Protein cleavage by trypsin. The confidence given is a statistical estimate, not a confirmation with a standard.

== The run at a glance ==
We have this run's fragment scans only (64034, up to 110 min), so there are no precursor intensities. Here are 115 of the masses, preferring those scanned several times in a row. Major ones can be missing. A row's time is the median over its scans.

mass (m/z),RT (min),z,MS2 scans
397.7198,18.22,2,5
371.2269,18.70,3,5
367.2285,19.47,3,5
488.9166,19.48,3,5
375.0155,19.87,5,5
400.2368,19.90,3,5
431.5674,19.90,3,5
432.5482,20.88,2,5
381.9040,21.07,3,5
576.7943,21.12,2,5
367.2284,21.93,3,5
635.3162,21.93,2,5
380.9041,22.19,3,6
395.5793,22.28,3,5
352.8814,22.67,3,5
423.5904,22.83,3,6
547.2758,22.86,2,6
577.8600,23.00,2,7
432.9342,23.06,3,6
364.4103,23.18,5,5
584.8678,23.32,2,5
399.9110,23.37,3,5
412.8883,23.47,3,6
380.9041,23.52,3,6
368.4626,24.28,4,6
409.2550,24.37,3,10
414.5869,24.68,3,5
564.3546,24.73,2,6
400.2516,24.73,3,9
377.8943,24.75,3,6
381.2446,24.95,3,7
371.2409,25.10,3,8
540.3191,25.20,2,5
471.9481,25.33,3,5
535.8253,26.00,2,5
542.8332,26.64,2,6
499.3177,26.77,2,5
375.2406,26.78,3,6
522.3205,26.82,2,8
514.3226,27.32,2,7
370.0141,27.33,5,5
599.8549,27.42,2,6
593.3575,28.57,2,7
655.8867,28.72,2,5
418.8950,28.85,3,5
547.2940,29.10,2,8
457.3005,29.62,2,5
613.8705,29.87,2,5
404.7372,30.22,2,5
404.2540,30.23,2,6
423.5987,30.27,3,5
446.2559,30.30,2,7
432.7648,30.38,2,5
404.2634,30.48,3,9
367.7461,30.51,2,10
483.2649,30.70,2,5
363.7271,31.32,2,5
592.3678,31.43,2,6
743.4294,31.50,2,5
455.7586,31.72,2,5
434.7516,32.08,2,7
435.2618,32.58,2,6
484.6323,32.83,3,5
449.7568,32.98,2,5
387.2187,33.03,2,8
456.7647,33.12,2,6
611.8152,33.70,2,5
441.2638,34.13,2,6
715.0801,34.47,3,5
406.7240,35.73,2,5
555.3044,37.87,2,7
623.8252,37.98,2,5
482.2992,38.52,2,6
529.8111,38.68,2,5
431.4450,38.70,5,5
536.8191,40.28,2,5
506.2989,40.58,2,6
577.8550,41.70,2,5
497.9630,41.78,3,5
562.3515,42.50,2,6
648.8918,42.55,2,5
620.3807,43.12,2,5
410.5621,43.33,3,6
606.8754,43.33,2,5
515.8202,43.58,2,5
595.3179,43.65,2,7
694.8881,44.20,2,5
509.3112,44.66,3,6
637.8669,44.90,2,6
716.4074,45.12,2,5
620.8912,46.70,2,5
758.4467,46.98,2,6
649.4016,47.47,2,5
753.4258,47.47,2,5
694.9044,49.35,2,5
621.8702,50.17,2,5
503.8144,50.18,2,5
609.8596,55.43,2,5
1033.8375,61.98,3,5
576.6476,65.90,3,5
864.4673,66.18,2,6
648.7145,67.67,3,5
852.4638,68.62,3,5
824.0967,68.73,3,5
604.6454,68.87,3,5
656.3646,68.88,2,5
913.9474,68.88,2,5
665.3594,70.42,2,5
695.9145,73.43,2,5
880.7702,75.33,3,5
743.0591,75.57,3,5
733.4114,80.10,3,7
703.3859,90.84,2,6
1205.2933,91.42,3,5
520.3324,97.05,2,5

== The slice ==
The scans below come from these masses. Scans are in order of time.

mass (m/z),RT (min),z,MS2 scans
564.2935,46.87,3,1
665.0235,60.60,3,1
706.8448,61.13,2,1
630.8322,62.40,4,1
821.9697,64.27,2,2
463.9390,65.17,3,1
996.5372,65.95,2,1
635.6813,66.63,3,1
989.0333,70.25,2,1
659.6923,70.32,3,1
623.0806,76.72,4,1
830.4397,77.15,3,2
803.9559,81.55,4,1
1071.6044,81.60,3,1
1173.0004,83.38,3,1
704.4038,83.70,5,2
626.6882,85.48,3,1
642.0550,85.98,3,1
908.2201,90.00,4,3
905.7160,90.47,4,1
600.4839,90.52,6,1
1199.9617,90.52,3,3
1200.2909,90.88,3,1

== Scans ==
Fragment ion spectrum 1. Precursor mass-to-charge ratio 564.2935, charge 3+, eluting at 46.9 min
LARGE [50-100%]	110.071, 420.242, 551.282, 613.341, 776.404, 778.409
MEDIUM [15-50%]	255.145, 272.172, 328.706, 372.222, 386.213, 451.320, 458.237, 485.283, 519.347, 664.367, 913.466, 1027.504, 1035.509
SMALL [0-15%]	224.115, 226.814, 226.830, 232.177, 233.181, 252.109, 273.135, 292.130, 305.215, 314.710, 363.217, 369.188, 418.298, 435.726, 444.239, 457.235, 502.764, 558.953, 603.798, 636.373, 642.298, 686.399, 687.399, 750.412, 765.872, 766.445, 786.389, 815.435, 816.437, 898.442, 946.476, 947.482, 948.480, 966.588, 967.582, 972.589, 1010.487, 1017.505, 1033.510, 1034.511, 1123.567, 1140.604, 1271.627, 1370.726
Proposed peptides:
#1 (tmtpro)-DMINHYQVNPR, probability 99%
Fragment annotation:
mz,ion
272.17,y2
386.21,y3
485.28,y4
613.34,y5
776.40,y6
913.47,y7
457.24,y7^2
1027.50,y8
1271.63,y10
420.24,b1
551.28,b2
664.37,b3
778.41,b4
458.24,b5^2
603.80,b7^2
255.15,y2-NH3
369.19,y3-NH3
1010.49,y8-NH3
1123.57,y9-NH3
898.44,b5-NH3
636.37,a3
750.41,a4
224.12,int NH-CO
252.11,int NH
292.13,int YQ
110.07,imm H
305.22,cleaved tag
Likely also present: (tmtpro)-LTHSMEVQQVGR (3+), giving b2 519.35, y6 686.40, y7 815.44, y8 946.48, y9 1033.51

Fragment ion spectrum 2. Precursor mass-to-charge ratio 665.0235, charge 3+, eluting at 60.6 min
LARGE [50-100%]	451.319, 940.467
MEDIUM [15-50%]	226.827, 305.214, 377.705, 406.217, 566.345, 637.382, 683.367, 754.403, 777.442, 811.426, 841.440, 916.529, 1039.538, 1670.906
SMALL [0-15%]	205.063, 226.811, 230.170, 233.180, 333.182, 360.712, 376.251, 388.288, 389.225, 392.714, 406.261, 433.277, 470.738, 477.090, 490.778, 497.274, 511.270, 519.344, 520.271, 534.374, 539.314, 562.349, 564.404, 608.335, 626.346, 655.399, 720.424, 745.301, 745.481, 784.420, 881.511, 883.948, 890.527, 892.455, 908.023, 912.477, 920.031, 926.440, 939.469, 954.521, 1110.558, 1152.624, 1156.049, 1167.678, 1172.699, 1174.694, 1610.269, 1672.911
Proposed peptides:
#1 (tmtpro)-AYSGAGEVLGM(ox)ADK(tmtpro), probability 99%
Fragment annotation:
mz,ion
451.32,y1
566.35,y2
637.38,y3
784.42,y4
392.71,y4^2
841.44,y5
954.52,y6
376.25,b1
539.31,b2
626.35,b3
683.37,b4
754.40,b5
811.43,b6
940.47,b7
1039.54,b8
1152.62,b9
720.42,y4-CH4SO
360.71,y4-CH4SO^2
777.44,y5-CH4SO
890.53,y6-CH4SO
608.34,b3-H2O
912.48,a7
205.06,int GM(ox)
305.21,cleaved tag

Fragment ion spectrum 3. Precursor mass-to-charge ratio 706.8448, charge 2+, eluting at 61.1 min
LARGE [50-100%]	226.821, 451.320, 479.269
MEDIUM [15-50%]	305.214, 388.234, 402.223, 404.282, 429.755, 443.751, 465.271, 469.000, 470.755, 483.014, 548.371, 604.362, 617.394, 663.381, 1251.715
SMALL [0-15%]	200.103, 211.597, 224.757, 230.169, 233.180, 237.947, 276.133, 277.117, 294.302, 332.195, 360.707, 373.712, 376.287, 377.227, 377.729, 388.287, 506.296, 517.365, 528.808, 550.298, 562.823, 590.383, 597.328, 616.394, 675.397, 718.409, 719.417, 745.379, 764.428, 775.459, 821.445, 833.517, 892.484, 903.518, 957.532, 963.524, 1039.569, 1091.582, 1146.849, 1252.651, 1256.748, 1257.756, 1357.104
Proposed peptides:
#1 (tmtpro)-NMITGAAQMDG, probability 85%
Fragment annotation:
mz,ion
550.30,b2
663.38,b3
764.43,b4
821.45,b5
892.48,b6
963.52,b7
1091.58,b8
305.21,cleaved tag

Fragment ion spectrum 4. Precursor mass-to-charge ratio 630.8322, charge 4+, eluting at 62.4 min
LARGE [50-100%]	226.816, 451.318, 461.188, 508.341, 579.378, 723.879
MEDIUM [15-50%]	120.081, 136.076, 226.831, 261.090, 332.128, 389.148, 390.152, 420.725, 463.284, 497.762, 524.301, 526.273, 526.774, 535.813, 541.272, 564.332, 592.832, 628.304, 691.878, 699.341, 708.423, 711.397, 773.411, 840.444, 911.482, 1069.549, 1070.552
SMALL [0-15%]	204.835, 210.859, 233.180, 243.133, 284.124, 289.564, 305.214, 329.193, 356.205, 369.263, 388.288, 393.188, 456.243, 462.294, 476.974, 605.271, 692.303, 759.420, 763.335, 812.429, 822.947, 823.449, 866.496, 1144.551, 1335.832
Proposed peptides:
#1 (tmtpro)-K(tmtpro)GEM(ox)NFDVVIASPDAM(ox)R, probability 99%
Fragment annotation:
mz,ion
393.19,y3
605.27,y5
692.30,y6
763.34,y7
369.26,b1^2
462.29,b3^2
535.81,b4^2
592.83,b5^2
723.88,b7^2
773.41,b8^2
822.95,b9^2
329.19,y3-CH4SO
541.27,y5-CH4SO
628.30,y6-CH4SO
699.34,y7-CH4SO
812.43,y8-CH4SO
284.12,int PDA
120.08,imm F
305.21,cleaved tag
823.45,b9^2 13C
Likely also present: (tmtpro)-GTTFEATGLEAGK(tmtpro) (3+), giving y1 451.32, b2 463.28, y2 508.34, b3 564.33, y3 579.38, y4 708.42, b4 711.40, b5 840.44, b6 911.48, b8 1069.55

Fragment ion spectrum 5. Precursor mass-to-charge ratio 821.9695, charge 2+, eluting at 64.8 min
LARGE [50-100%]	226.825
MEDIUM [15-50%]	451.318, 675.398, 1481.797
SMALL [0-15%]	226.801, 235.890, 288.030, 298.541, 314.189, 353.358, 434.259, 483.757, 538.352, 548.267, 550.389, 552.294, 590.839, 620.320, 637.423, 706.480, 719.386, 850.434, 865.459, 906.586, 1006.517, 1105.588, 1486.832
Proposed peptides:
#1 (tmtpro)-EADVMGVVSK(tmtpro), probability 99%
Fragment annotation:
mz,ion
451.32,y1
538.35,y2
637.42,y3
434.26,b1
620.32,b3
719.39,b4
850.43,b5
1006.52,b7
1105.59,b8

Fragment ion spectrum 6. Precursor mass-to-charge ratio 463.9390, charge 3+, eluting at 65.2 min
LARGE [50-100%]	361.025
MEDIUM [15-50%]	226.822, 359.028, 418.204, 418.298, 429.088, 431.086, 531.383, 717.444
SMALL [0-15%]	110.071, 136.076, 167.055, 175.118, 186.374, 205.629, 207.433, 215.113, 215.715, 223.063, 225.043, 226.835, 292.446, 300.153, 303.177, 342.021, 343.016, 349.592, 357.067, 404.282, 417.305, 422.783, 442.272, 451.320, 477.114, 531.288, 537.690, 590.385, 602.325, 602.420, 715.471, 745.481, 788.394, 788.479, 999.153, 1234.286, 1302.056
Proposed peptides:
#1 (tmtpro)-IIADAAIDAGR, probability 99%
Fragment annotation:
mz,ion
175.12,y1
303.18,y3
418.20,y4
531.29,y5
602.33,y6
788.39,y8
418.30,b1
531.38,b2
602.42,b3
717.44,b4
788.48,b5
215.11,y2-NH3
300.15,int IAD

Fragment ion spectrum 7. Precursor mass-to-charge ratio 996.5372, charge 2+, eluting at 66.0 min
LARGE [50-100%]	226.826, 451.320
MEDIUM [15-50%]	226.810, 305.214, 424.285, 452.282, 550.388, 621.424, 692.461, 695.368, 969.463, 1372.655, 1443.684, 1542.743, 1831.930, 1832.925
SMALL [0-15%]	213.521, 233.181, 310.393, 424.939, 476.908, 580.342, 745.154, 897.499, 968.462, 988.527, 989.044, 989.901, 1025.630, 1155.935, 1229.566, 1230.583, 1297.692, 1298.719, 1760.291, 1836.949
Proposed peptides:
#1 (tmtpro)-FQDGTDFNAAAVK(tmtpro), probability 99%
Fragment annotation:
mz,ion
451.32,y1
550.39,y2
621.42,y3
692.46,y4
452.28,b1
580.34,b2
695.37,b3
968.46,b6
1229.57,b8
424.29,a1
305.21,cleaved tag
969.46,b6 13C

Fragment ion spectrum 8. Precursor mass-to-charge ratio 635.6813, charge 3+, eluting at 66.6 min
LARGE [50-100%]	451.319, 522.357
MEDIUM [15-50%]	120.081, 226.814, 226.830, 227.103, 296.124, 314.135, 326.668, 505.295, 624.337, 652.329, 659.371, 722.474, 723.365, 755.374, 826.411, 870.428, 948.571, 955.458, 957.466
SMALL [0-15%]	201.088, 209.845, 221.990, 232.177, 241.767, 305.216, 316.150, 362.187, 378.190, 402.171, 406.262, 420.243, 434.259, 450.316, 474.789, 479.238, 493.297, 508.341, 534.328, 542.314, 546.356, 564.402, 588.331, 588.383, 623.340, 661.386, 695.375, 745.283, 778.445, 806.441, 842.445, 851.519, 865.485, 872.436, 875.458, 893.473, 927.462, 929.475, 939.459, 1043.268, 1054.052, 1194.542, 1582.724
Proposed peptides:
#1 (tmtpro)-EAM(ox)AFSPESLAK(tmtpro), probability 99%
Fragment annotation:
mz,ion
451.32,y1
522.36,y2
722.47,y4
851.52,y5
948.57,y6
474.79,y6^2
434.26,b1
505.30,b2
652.33,b3
723.37,b4
870.43,b5
957.47,b6
588.33,b3-CH4SO
659.37,b4-CH4SO
806.44,b5-CH4SO
893.47,b6-CH4SO
939.46,b6-H2O
406.26,a1
624.34,a3
695.38,a4
842.45,a5
929.48,a6
227.10,int PE
296.12,int SPE-H2O
314.14,int SPE
120.08,imm F
305.22,cleaved tag

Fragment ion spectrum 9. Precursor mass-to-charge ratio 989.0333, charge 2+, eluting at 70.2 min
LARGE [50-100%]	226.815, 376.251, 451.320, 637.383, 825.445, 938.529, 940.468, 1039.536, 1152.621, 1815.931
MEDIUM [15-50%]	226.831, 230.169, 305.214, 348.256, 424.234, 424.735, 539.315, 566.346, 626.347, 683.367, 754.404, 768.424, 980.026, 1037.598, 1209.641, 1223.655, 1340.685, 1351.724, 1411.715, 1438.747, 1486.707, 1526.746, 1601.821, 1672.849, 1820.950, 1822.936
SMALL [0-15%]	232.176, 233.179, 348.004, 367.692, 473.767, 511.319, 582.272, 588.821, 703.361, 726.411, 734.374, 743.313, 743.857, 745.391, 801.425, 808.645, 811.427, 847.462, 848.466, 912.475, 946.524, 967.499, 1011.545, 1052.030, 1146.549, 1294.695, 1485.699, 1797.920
Against scan 2, this peptide measures about 16.00 Da lighter. Shared peaks include scan 2's b5, b6, b7, b8, b9, y1, y2 and y3. Shifted by that mass: scan 2's y4 to 768.42, y5 to 825.45, y6 to 938.53.
Proposed peptides:
#1 (tmtpro)-AYSGAGEVLGMADK(tmtpro), probability 99%
Fragment annotation:
mz,ion
451.32,y1
566.35,y2
637.38,y3
768.42,y4
825.45,y5
938.53,y6
1037.60,y7
1223.66,y9
1294.70,y10
1351.72,y11
1438.75,y12
1601.82,y13
376.25,b1
539.32,b2
626.35,b3
683.37,b4
754.40,b5
811.43,b6
940.47,b7
1039.54,b8
1152.62,b9
1209.64,b10
1340.69,b11
1411.72,b12
1526.75,b13
348.26,a1
511.32,a2
726.41,a5
912.48,a7
1011.55,a8
980.03,prec-H2O^2
305.21,cleaved tag
Likely also present: (tmtpro)-HYEIVFM(ox)VHPDQSEQVPGMIER (3+), giving b3 734.37, y7 801.43, b4 847.46, y13 1485.70

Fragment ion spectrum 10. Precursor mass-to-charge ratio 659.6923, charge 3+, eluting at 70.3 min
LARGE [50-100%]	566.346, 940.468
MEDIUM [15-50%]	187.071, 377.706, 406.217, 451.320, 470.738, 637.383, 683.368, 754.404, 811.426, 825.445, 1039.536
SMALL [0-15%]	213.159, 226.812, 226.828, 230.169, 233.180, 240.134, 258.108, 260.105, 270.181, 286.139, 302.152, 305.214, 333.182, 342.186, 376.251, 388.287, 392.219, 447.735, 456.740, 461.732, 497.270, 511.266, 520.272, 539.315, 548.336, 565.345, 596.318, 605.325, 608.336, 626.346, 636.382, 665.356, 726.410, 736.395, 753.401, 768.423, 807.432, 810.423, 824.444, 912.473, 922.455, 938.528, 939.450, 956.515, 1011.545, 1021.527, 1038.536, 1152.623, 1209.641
Same neutral mass as scan 9, in a different charge state and at about the same time. Recurring here: that scan's b9, b10, y1, y2, y3, y4, y5 and y6.
Proposed peptides:
#1 (tmtpro)-AYSGAGEVLGMADK(tmtpro), probability 99%
Fragment annotation:
mz,ion
451.32,y1
566.35,y2
637.38,y3
768.42,y4
825.45,y5
938.53,y6
376.25,b1
539.32,b2
626.35,b3
683.37,b4
754.40,b5
811.43,b6
940.47,b7
1039.54,b8
1152.62,b9
1209.64,b10
548.34,y2-H2O
807.43,y5-H2O
608.34,b3-H2O
665.36,b4-H2O
736.40,b5-H2O
922.46,b7-H2O
1021.53,b8-H2O
726.41,a5
912.47,a7
1011.55,a8
187.07,int GE
213.16,int VL
258.11,int AGE
260.11,int GMA
270.18,int VLG
286.14,int GEV
302.15,int LGM
305.21,cleaved tag

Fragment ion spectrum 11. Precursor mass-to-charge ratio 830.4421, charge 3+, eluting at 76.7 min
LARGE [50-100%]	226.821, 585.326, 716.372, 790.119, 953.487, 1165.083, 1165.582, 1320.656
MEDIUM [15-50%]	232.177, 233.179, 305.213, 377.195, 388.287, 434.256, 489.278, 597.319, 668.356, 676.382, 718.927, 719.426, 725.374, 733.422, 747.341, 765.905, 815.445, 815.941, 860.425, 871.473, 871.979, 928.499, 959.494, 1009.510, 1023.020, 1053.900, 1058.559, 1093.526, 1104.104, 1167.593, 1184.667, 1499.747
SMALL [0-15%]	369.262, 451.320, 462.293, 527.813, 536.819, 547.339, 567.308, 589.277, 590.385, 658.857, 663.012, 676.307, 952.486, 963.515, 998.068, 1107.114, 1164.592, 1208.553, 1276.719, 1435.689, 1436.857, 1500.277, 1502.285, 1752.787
Proposed peptides:
#1 (tmtpro)-K(tmtpro)GEMN(deam)FDVVIASPDAMR, probability 99%
Fragment annotation:
mz,ion
377.20,y3
589.28,y5
676.31,y6
747.34,y7
860.43,y8
959.49,y9
1058.56,y10
1320.66,y12
1435.69,y13
1752.79,y16
369.26,b1^2
462.29,b3^2
527.81,b4^2
585.33,b5^2
658.86,b6^2
716.37,b7^2
765.91,b8^2
815.45,b9^2
871.98,b10^2
305.21,cleaved tag
815.94,b9^2 13C

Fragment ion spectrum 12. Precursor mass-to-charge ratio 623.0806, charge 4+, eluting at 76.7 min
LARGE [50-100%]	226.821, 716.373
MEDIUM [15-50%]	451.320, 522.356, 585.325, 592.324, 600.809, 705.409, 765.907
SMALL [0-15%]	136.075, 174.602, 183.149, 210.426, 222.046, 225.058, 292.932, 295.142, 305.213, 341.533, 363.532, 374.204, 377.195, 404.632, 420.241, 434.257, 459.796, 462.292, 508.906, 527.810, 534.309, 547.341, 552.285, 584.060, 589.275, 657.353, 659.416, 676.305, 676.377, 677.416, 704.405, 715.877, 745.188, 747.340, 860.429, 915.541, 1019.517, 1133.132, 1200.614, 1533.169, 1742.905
The same neutral mass as scan 11, at another charge and at about the same time. Shared peaks include scan 11's b5^2, b7^2, b8^2, y3, y5, y6, y7 and y8.
Proposed peptides:
#1 (tmtpro)-K(tmtpro)GEMN(deam)FDVVIASPDAMR, probability 99%
Fragment annotation:
mz,ion
377.20,y3
589.28,y5
295.14,y5^2
676.31,y6
747.34,y7
860.43,y8
462.29,b3^2
527.81,b4^2
585.33,b5^2
716.37,b7^2
765.91,b8^2
305.21,cleaved tag

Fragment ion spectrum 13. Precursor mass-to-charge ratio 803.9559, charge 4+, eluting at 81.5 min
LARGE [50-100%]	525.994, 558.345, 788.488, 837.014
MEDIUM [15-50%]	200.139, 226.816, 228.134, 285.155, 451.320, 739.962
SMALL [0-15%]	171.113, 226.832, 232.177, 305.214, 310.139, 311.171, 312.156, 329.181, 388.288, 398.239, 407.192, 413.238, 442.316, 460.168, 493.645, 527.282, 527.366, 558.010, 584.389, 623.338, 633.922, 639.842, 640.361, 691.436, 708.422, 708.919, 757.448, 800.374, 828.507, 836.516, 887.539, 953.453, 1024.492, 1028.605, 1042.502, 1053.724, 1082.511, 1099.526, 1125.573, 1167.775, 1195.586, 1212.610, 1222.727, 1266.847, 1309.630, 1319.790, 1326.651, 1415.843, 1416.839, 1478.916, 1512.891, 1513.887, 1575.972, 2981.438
Proposed peptides:
#1 NLGIELTDDQLNITPPPDVNGLK(tmtpro)K(tmtpro), probability 99%
Fragment annotation:
mz,ion
451.32,y1
442.32,y2^2
1053.72,y4
527.37,y4^2
1167.78,y5
584.39,y5^2
1266.85,y6
633.92,y6^2
691.44,y7^2
1478.92,y8
739.96,y8^2
493.65,y8^3
1575.97,y9
788.49,y9^2
525.99,y9^3
837.01,y10^2
558.35,y10^3
887.54,y11^2
228.13,b2
285.16,b3
398.24,b4
527.28,b5
640.36,b6
1099.53,b10
1212.61,b11
1326.65,b12
828.51,y10-NH3^2
623.34,b6-NH3
953.45,b9-H2O
1195.59,b11-NH3
1309.63,b12-NH3
200.14,a2
171.11,int LG
310.14,int PPD
311.17,int NIT-H2O
312.16,int PDV
329.18,int NIT
407.19,int PPPD
413.24,int LGIE
460.17,int TDDQ
305.21,cleaved tag

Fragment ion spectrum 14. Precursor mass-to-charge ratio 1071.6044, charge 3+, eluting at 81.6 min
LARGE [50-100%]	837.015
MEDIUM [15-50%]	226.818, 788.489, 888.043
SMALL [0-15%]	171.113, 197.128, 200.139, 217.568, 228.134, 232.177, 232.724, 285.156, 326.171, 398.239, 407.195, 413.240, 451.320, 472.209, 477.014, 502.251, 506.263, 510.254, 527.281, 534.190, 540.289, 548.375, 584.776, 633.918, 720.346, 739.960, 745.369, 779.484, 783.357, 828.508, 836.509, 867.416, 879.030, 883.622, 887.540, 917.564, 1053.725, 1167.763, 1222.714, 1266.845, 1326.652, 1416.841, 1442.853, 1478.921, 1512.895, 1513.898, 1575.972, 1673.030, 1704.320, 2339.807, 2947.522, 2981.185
Same neutral mass as scan 13, in a different charge state and at about the same time. Shared peaks include that scan's y6, y6^2, y8, y8^2, y9, y9^2, y10^2 and y11^2.
Proposed peptides:
#1 NLGIELTDDQLNITPPPDVNGLK(tmtpro)K(tmtpro), probability 99%
Fragment annotation:
mz,ion
451.32,y1
883.62,y2
1053.73,y4
1167.76,y5
1266.85,y6
633.92,y6^2
1478.92,y8
739.96,y8^2
1575.97,y9
788.49,y9^2
1673.03,y10
837.02,y10^2
887.54,y11^2
228.13,b2
285.16,b3
398.24,b4
527.28,b5
1326.65,b12
779.48,y9-H2O^2
828.51,y10-NH3^2
879.03,y11-NH3^2
510.25,b5-NH3
200.14,a2
171.11,int LG
407.20,int PPPD
413.24,int LGIE
506.26,int PPPDV
888.04,y11^2 13C

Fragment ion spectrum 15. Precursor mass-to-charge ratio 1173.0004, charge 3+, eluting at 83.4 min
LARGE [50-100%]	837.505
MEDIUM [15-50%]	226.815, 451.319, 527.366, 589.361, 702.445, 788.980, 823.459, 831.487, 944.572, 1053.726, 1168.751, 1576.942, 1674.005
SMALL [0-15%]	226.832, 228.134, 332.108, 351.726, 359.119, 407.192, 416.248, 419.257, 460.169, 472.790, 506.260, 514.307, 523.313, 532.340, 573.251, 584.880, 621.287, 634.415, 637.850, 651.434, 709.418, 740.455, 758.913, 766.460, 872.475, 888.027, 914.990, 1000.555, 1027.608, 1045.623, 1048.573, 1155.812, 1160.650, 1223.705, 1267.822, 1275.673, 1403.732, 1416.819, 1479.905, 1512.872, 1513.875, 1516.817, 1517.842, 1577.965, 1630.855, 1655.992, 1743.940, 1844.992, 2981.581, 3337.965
Compared with scan 13, the neutral mass is about 304.18 Da heavier. The peaks in common include scan 13's y1, y4 and y4^2. Shifted by that mass: scan 13's b10 to 1403.73, b11 to 1516.82, b12 to 1630.86.
Proposed peptides:
#1 (tmtpro)-NLGIELTDDQLNITPPPDVNGLK(tmtpro)K(tmtpro), probability 90%
Fragment annotation:
mz,ion
451.32,y1
1053.73,y4
527.37,y4^2
419.26,b1
532.34,b2
589.36,b3
702.45,b4
831.49,b5
944.57,b6
1045.62,b7
1160.65,b8
1275.67,b9
1403.73,b10
1516.82,b11
1630.86,b12
1743.94,b13
1844.99,b14
1655.99,y10-NH3
1027.61,b7-H2O
332.11,int TDD
359.12,int DDQ
407.19,int PPPD
460.17,int TDDQ
506.26,int PPPDV

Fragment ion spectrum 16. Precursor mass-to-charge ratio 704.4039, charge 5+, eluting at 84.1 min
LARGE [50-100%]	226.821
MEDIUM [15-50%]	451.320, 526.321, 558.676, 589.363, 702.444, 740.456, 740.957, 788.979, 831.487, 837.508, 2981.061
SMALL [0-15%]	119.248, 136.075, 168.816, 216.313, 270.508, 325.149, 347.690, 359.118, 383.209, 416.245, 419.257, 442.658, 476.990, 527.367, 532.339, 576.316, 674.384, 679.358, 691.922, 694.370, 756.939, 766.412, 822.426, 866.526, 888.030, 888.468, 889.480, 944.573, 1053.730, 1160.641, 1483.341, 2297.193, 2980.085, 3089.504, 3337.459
Relative to scan 15, the neutral mass is about 1.00 Da heavier. Recurring here: scan 15's b3, b4, b5, b6, b8, y1, y4 and y4^2.
Proposed peptides:
#1 (tmtpro)-NLGIELTDDQLNITPPPDVN(deam)GLK(tmtpro)K(tmtpro), probability 95%
Fragment annotation:
mz,ion
451.32,y1
1053.73,y4
527.37,y4^2
691.92,y7^2
740.46,y8^2
788.98,y9^2
526.32,y9^3
837.51,y10^2
558.68,y10^3
888.03,y11^2
419.26,b1
532.34,b2
589.36,b3
702.44,b4
831.49,b5
944.57,b6
1160.64,b8
359.12,int DDQ
740.96,y8^2 13C

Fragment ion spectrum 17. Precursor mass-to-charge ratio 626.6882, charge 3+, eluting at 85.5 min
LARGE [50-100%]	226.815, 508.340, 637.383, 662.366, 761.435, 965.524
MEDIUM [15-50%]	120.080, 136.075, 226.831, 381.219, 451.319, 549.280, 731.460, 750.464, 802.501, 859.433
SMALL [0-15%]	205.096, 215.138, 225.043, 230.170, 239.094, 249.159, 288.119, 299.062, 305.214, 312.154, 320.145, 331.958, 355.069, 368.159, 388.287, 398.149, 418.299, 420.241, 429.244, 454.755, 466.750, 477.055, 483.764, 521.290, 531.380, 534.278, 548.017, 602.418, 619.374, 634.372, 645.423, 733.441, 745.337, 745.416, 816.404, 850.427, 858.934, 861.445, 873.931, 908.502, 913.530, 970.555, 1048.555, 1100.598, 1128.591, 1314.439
Proposed peptides:
#1 (tmtpro)-DELVFGYLEGK(tmtpro), probability 99%
Fragment annotation:
mz,ion
451.32,y1
508.34,y2
637.38,y3
750.46,y4
913.53,y5
970.56,y6
420.24,b1
549.28,b2
662.37,b3
761.44,b4
908.50,b5
965.52,b6
1128.59,b7
619.37,y3-H2O
733.44,y4-NH3
1100.60,y7-NH3
521.29,a2
634.37,a3
205.10,int FG
368.16,int FGY
120.08,imm F
136.08,imm Y
305.21,cleaved tag

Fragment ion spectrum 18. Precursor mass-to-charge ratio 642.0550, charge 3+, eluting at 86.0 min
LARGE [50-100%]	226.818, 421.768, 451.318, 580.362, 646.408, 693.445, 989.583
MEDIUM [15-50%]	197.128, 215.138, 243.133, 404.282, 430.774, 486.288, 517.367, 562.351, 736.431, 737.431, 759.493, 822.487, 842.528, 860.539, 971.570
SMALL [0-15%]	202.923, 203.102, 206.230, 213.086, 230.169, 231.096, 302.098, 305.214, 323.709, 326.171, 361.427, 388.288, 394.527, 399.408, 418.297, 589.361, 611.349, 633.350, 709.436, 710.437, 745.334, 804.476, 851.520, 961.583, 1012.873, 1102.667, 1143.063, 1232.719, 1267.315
Proposed peptides:
#1 (tmtpro)-VIELTEIEIEK(tmtpro), probability 99%
Fragment annotation:
mz,ion
451.32,y1
580.36,y2
693.45,y3
822.49,y4
404.28,b1
517.37,b2
646.41,b3
759.49,b4
860.54,b5
989.58,b6
1102.67,b7
562.35,y2-H2O
804.48,y4-H2O
842.53,b5-H2O
971.57,b6-H2O
961.58,a6
197.13,int LT-H2O
203.10,int TE-CO
213.09,int TE-H2O
215.14,int LT
231.10,int TE
243.13,int IE
305.21,cleaved tag

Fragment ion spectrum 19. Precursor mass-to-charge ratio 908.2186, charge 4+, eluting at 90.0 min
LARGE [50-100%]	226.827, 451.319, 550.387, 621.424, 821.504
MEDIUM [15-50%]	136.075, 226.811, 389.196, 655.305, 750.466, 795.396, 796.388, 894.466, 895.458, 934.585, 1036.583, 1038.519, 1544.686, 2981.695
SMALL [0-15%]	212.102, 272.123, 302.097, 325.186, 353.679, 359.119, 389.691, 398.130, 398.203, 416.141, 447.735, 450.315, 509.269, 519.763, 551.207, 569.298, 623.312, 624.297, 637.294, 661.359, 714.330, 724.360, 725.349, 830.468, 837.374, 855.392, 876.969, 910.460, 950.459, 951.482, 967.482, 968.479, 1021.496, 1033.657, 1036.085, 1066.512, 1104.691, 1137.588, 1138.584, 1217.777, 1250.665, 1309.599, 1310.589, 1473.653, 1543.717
Proposed peptides:
#1 (tmtpro)-GM(diox)NTAVGDEGGYAPNLGSNAEALAVIAEAVK(tmtpro), probability 35%
Fragment annotation:
mz,ion
451.32,y1
550.39,y2
621.42,y3
750.47,y4
821.50,y5
934.59,y6
1033.66,y7
1104.69,y8
1217.78,y9
1036.09,y18^2
910.46,b6
967.48,b7
950.46,b7-NH3
212.10,int PN
272.12,int VGD
302.10,int GDE
325.19,int PNL
359.12,int GDEG
136.08,imm Y
1036.58,y18^2 13C

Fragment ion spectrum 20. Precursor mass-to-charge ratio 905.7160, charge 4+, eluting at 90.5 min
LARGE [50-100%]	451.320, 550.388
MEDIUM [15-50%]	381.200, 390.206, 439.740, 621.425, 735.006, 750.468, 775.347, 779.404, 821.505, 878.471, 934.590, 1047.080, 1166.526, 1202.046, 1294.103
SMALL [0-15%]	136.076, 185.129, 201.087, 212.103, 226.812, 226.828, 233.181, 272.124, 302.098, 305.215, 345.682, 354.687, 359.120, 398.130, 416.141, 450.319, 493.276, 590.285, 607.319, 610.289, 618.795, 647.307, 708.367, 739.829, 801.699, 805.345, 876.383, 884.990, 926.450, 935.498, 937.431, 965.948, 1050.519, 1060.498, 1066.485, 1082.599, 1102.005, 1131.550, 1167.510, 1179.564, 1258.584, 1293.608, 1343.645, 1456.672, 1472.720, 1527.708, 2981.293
Proposed peptides:
#1 (tmtpro)-GMNTAVGDEGGYAPNLGSNAEALAVIAEAVK(tmtpro) with a sodium ion in place of a proton (+21.982 Da); the site is not settled, probability 90%
Fragment annotation:
mz,ion
451.32,y1
550.39,y2
621.43,y3
750.47,y4
821.51,y5
934.59,y6
884.99,y15^2
1047.08,y18^2
1082.60,y19^2
493.28,b2
607.32,b3
708.37,b4
779.40,b5
878.47,b6
935.50,b7
1050.52,b8
1179.56,b9
1293.61,b11
1456.67,b12
1527.71,b13
185.13,int AL
201.09,int AE
212.10,int PN
272.12,int VGD
302.10,int GDE
359.12,int GDEG
136.08,imm Y
305.22,cleaved tag

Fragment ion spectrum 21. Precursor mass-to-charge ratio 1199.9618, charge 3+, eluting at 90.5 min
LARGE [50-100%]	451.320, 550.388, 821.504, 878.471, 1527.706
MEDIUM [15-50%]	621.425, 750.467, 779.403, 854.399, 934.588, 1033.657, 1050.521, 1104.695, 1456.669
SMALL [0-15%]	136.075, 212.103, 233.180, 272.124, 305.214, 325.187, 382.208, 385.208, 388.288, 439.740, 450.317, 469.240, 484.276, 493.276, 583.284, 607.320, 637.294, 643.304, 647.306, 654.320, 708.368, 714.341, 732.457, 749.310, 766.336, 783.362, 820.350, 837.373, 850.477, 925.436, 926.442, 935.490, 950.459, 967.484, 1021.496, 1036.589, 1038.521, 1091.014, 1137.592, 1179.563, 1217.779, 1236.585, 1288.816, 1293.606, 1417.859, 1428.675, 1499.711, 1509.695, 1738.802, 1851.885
Against scan 20, this peptide measures about 21.97 Da lighter. Shared peaks include that scan's b12, b13, y1, y2, y3, y4, y5 and y6.
Proposed peptides:
#1 (tmtpro)-GMNTAVGDEGGYAPNLGSNAEALAVIAEAVK(tmtpro), probability 99%
Fragment annotation:
mz,ion
451.32,y1
550.39,y2
621.43,y3
750.47,y4
821.50,y5
934.59,y6
1033.66,y7
1104.70,y8
1217.78,y9
1288.82,y10
1417.86,y11
493.28,b2
607.32,b3
708.37,b4
779.40,b5
878.47,b6
935.49,b7
1050.52,b8
1179.56,b9
1236.59,b10
1293.61,b11
1456.67,b12
1527.71,b13
1738.80,b15
1851.89,b16
732.46,y4-H2O
1509.70,b13-H2O
850.48,a6
1428.68,a12
1499.71,a13
212.10,int PN
272.12,int VGD
325.19,int PNL
382.21,int PNLG
385.21,int AEAL
469.24,int PNLGS
583.28,int PNLGSN
136.08,imm Y
305.21,cleaved tag

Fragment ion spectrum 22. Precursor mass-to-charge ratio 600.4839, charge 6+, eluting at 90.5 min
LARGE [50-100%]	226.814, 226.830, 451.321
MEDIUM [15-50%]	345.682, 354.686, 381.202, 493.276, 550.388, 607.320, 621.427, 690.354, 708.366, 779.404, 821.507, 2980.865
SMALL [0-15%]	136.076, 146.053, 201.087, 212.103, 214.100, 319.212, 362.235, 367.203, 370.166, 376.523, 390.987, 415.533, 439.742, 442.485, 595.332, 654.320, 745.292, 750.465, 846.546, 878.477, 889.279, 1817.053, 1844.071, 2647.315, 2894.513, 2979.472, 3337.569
Same neutral mass as scan 21, at another charge and at about the same time. The peaks in common include scan 21's b4, b5, b6, y1, y2, y3, y4 and y5.
Proposed peptides:
#1 (tmtpro)-GMNTAVGDEGGYAPNLGSNAEALAVIAEAVK(tmtpro), probability 90%
Fragment annotation:
mz,ion
451.32,y1
550.39,y2
621.43,y3
750.47,y4
821.51,y5
362.24,b1
493.28,b2
607.32,b3
708.37,b4
779.40,b5
878.48,b6
690.35,b4-H2O
201.09,int AE
212.10,int PN
136.08,imm Y

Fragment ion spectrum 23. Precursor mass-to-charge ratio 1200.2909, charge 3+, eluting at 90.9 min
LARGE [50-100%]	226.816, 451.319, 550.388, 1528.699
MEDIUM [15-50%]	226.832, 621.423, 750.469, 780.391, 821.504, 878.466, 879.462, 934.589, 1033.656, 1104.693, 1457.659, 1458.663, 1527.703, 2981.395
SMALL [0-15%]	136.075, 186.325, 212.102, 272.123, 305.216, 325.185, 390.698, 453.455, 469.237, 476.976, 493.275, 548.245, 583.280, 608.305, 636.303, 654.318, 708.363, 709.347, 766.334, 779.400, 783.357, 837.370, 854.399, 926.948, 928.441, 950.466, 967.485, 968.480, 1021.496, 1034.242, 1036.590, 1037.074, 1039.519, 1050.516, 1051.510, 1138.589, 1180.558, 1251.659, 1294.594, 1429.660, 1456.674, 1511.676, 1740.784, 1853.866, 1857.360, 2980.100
Relative to scan 21, this peptide measures about 0.99 Da heavier. The peaks in common include scan 21's y1, y2, y3, y4, y5, y6, y7 and y8. Moved by the same mass: scan 21's b3 to 608.31, b4 to 709.35, b5 to 780.39, b6 to 879.46, b8 to 1051.51.
Proposed peptides:
#1 (tmtpro)-GMN(deam)TAVGDEGGYAPNLGSNAEALAVIAEAVK(tmtpro), probability 99%
Fragment annotation:
mz,ion
451.32,y1
550.39,y2
621.42,y3
750.47,y4
821.50,y5
934.59,y6
1033.66,y7
1104.69,y8
493.28,b2
608.31,b3
709.35,b4
780.39,b5
879.46,b6
1051.51,b8
1180.56,b9
1294.59,b11
1457.66,b12
1528.70,b13
1511.68,b13-NH3
1429.66,a12
212.10,int PN
272.12,int VGD
325.19,int PNL
469.24,int PNLGS
583.28,int PNLGSN
136.08,imm Y
305.22,cleaved tag
1458.66,b12 13C

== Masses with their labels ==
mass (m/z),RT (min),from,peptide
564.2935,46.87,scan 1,(tmtpro)-DMINHYQVNPR
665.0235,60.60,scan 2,(tmtpro)-AYSGAGEVLGM(ox)ADK(tmtpro)
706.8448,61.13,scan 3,(tmtpro)-NMITGAAQMDG
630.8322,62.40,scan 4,(tmtpro)-K(tmtpro)GEM(ox)NFDVVIASPDAM(ox)R
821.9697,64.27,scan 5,(tmtpro)-EADVMGVVSK(tmtpro)
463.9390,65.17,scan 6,(tmtpro)-IIADAAIDAGR
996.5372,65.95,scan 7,(tmtpro)-FQDGTDFNAAAVK(tmtpro)
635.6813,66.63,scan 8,(tmtpro)-EAM(ox)AFSPESLAK(tmtpro)
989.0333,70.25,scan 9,(tmtpro)-AYSGAGEVLGMADK(tmtpro)
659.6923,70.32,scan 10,(tmtpro)-AYSGAGEVLGMADK(tmtpro)
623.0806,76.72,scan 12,(tmtpro)-K(tmtpro)GEMN(deam)FDVVIASPDAMR
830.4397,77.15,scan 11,(tmtpro)-K(tmtpro)GEMN(deam)FDVVIASPDAMR
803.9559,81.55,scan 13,NLGIELTDDQLNITPPPDVNGLK(tmtpro)K(tmtpro)
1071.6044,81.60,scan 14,NLGIELTDDQLNITPPPDVNGLK(tmtpro)K(tmtpro)
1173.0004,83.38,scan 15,(tmtpro)-NLGIELTDDQLNITPPPDVNGLK(tmtpro)K(tmtpro)
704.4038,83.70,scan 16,(tmtpro)-NLGIELTDDQLNITPPPDVN(deam)GLK(tmtpro)K(tmtpro)
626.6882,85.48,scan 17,(tmtpro)-DELVFGYLEGK(tmtpro)
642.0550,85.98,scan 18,(tmtpro)-VIELTEIEIEK(tmtpro)
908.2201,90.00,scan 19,(tmtpro)-GM(diox)NTAVGDEGGYAPNLGSNAEALAVIAEAVK(tmtpro) (only a guess)
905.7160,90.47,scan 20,"(tmtpro)-GMNTAVGDEGGYAPNLGSNAEALAVIAEAVK(tmtpro), carrying a sodium ion in place of a proton (+21.982 Da) at an undetermined site"
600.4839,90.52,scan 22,(tmtpro)-GMNTAVGDEGGYAPNLGSNAEALAVIAEAVK(tmtpro)
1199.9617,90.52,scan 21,(tmtpro)-GMNTAVGDEGGYAPNLGSNAEALAVIAEAVK(tmtpro)
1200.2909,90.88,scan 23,(tmtpro)-GMN(deam)TAVGDEGGYAPNLGSNAEALAVIAEAVK(tmtpro)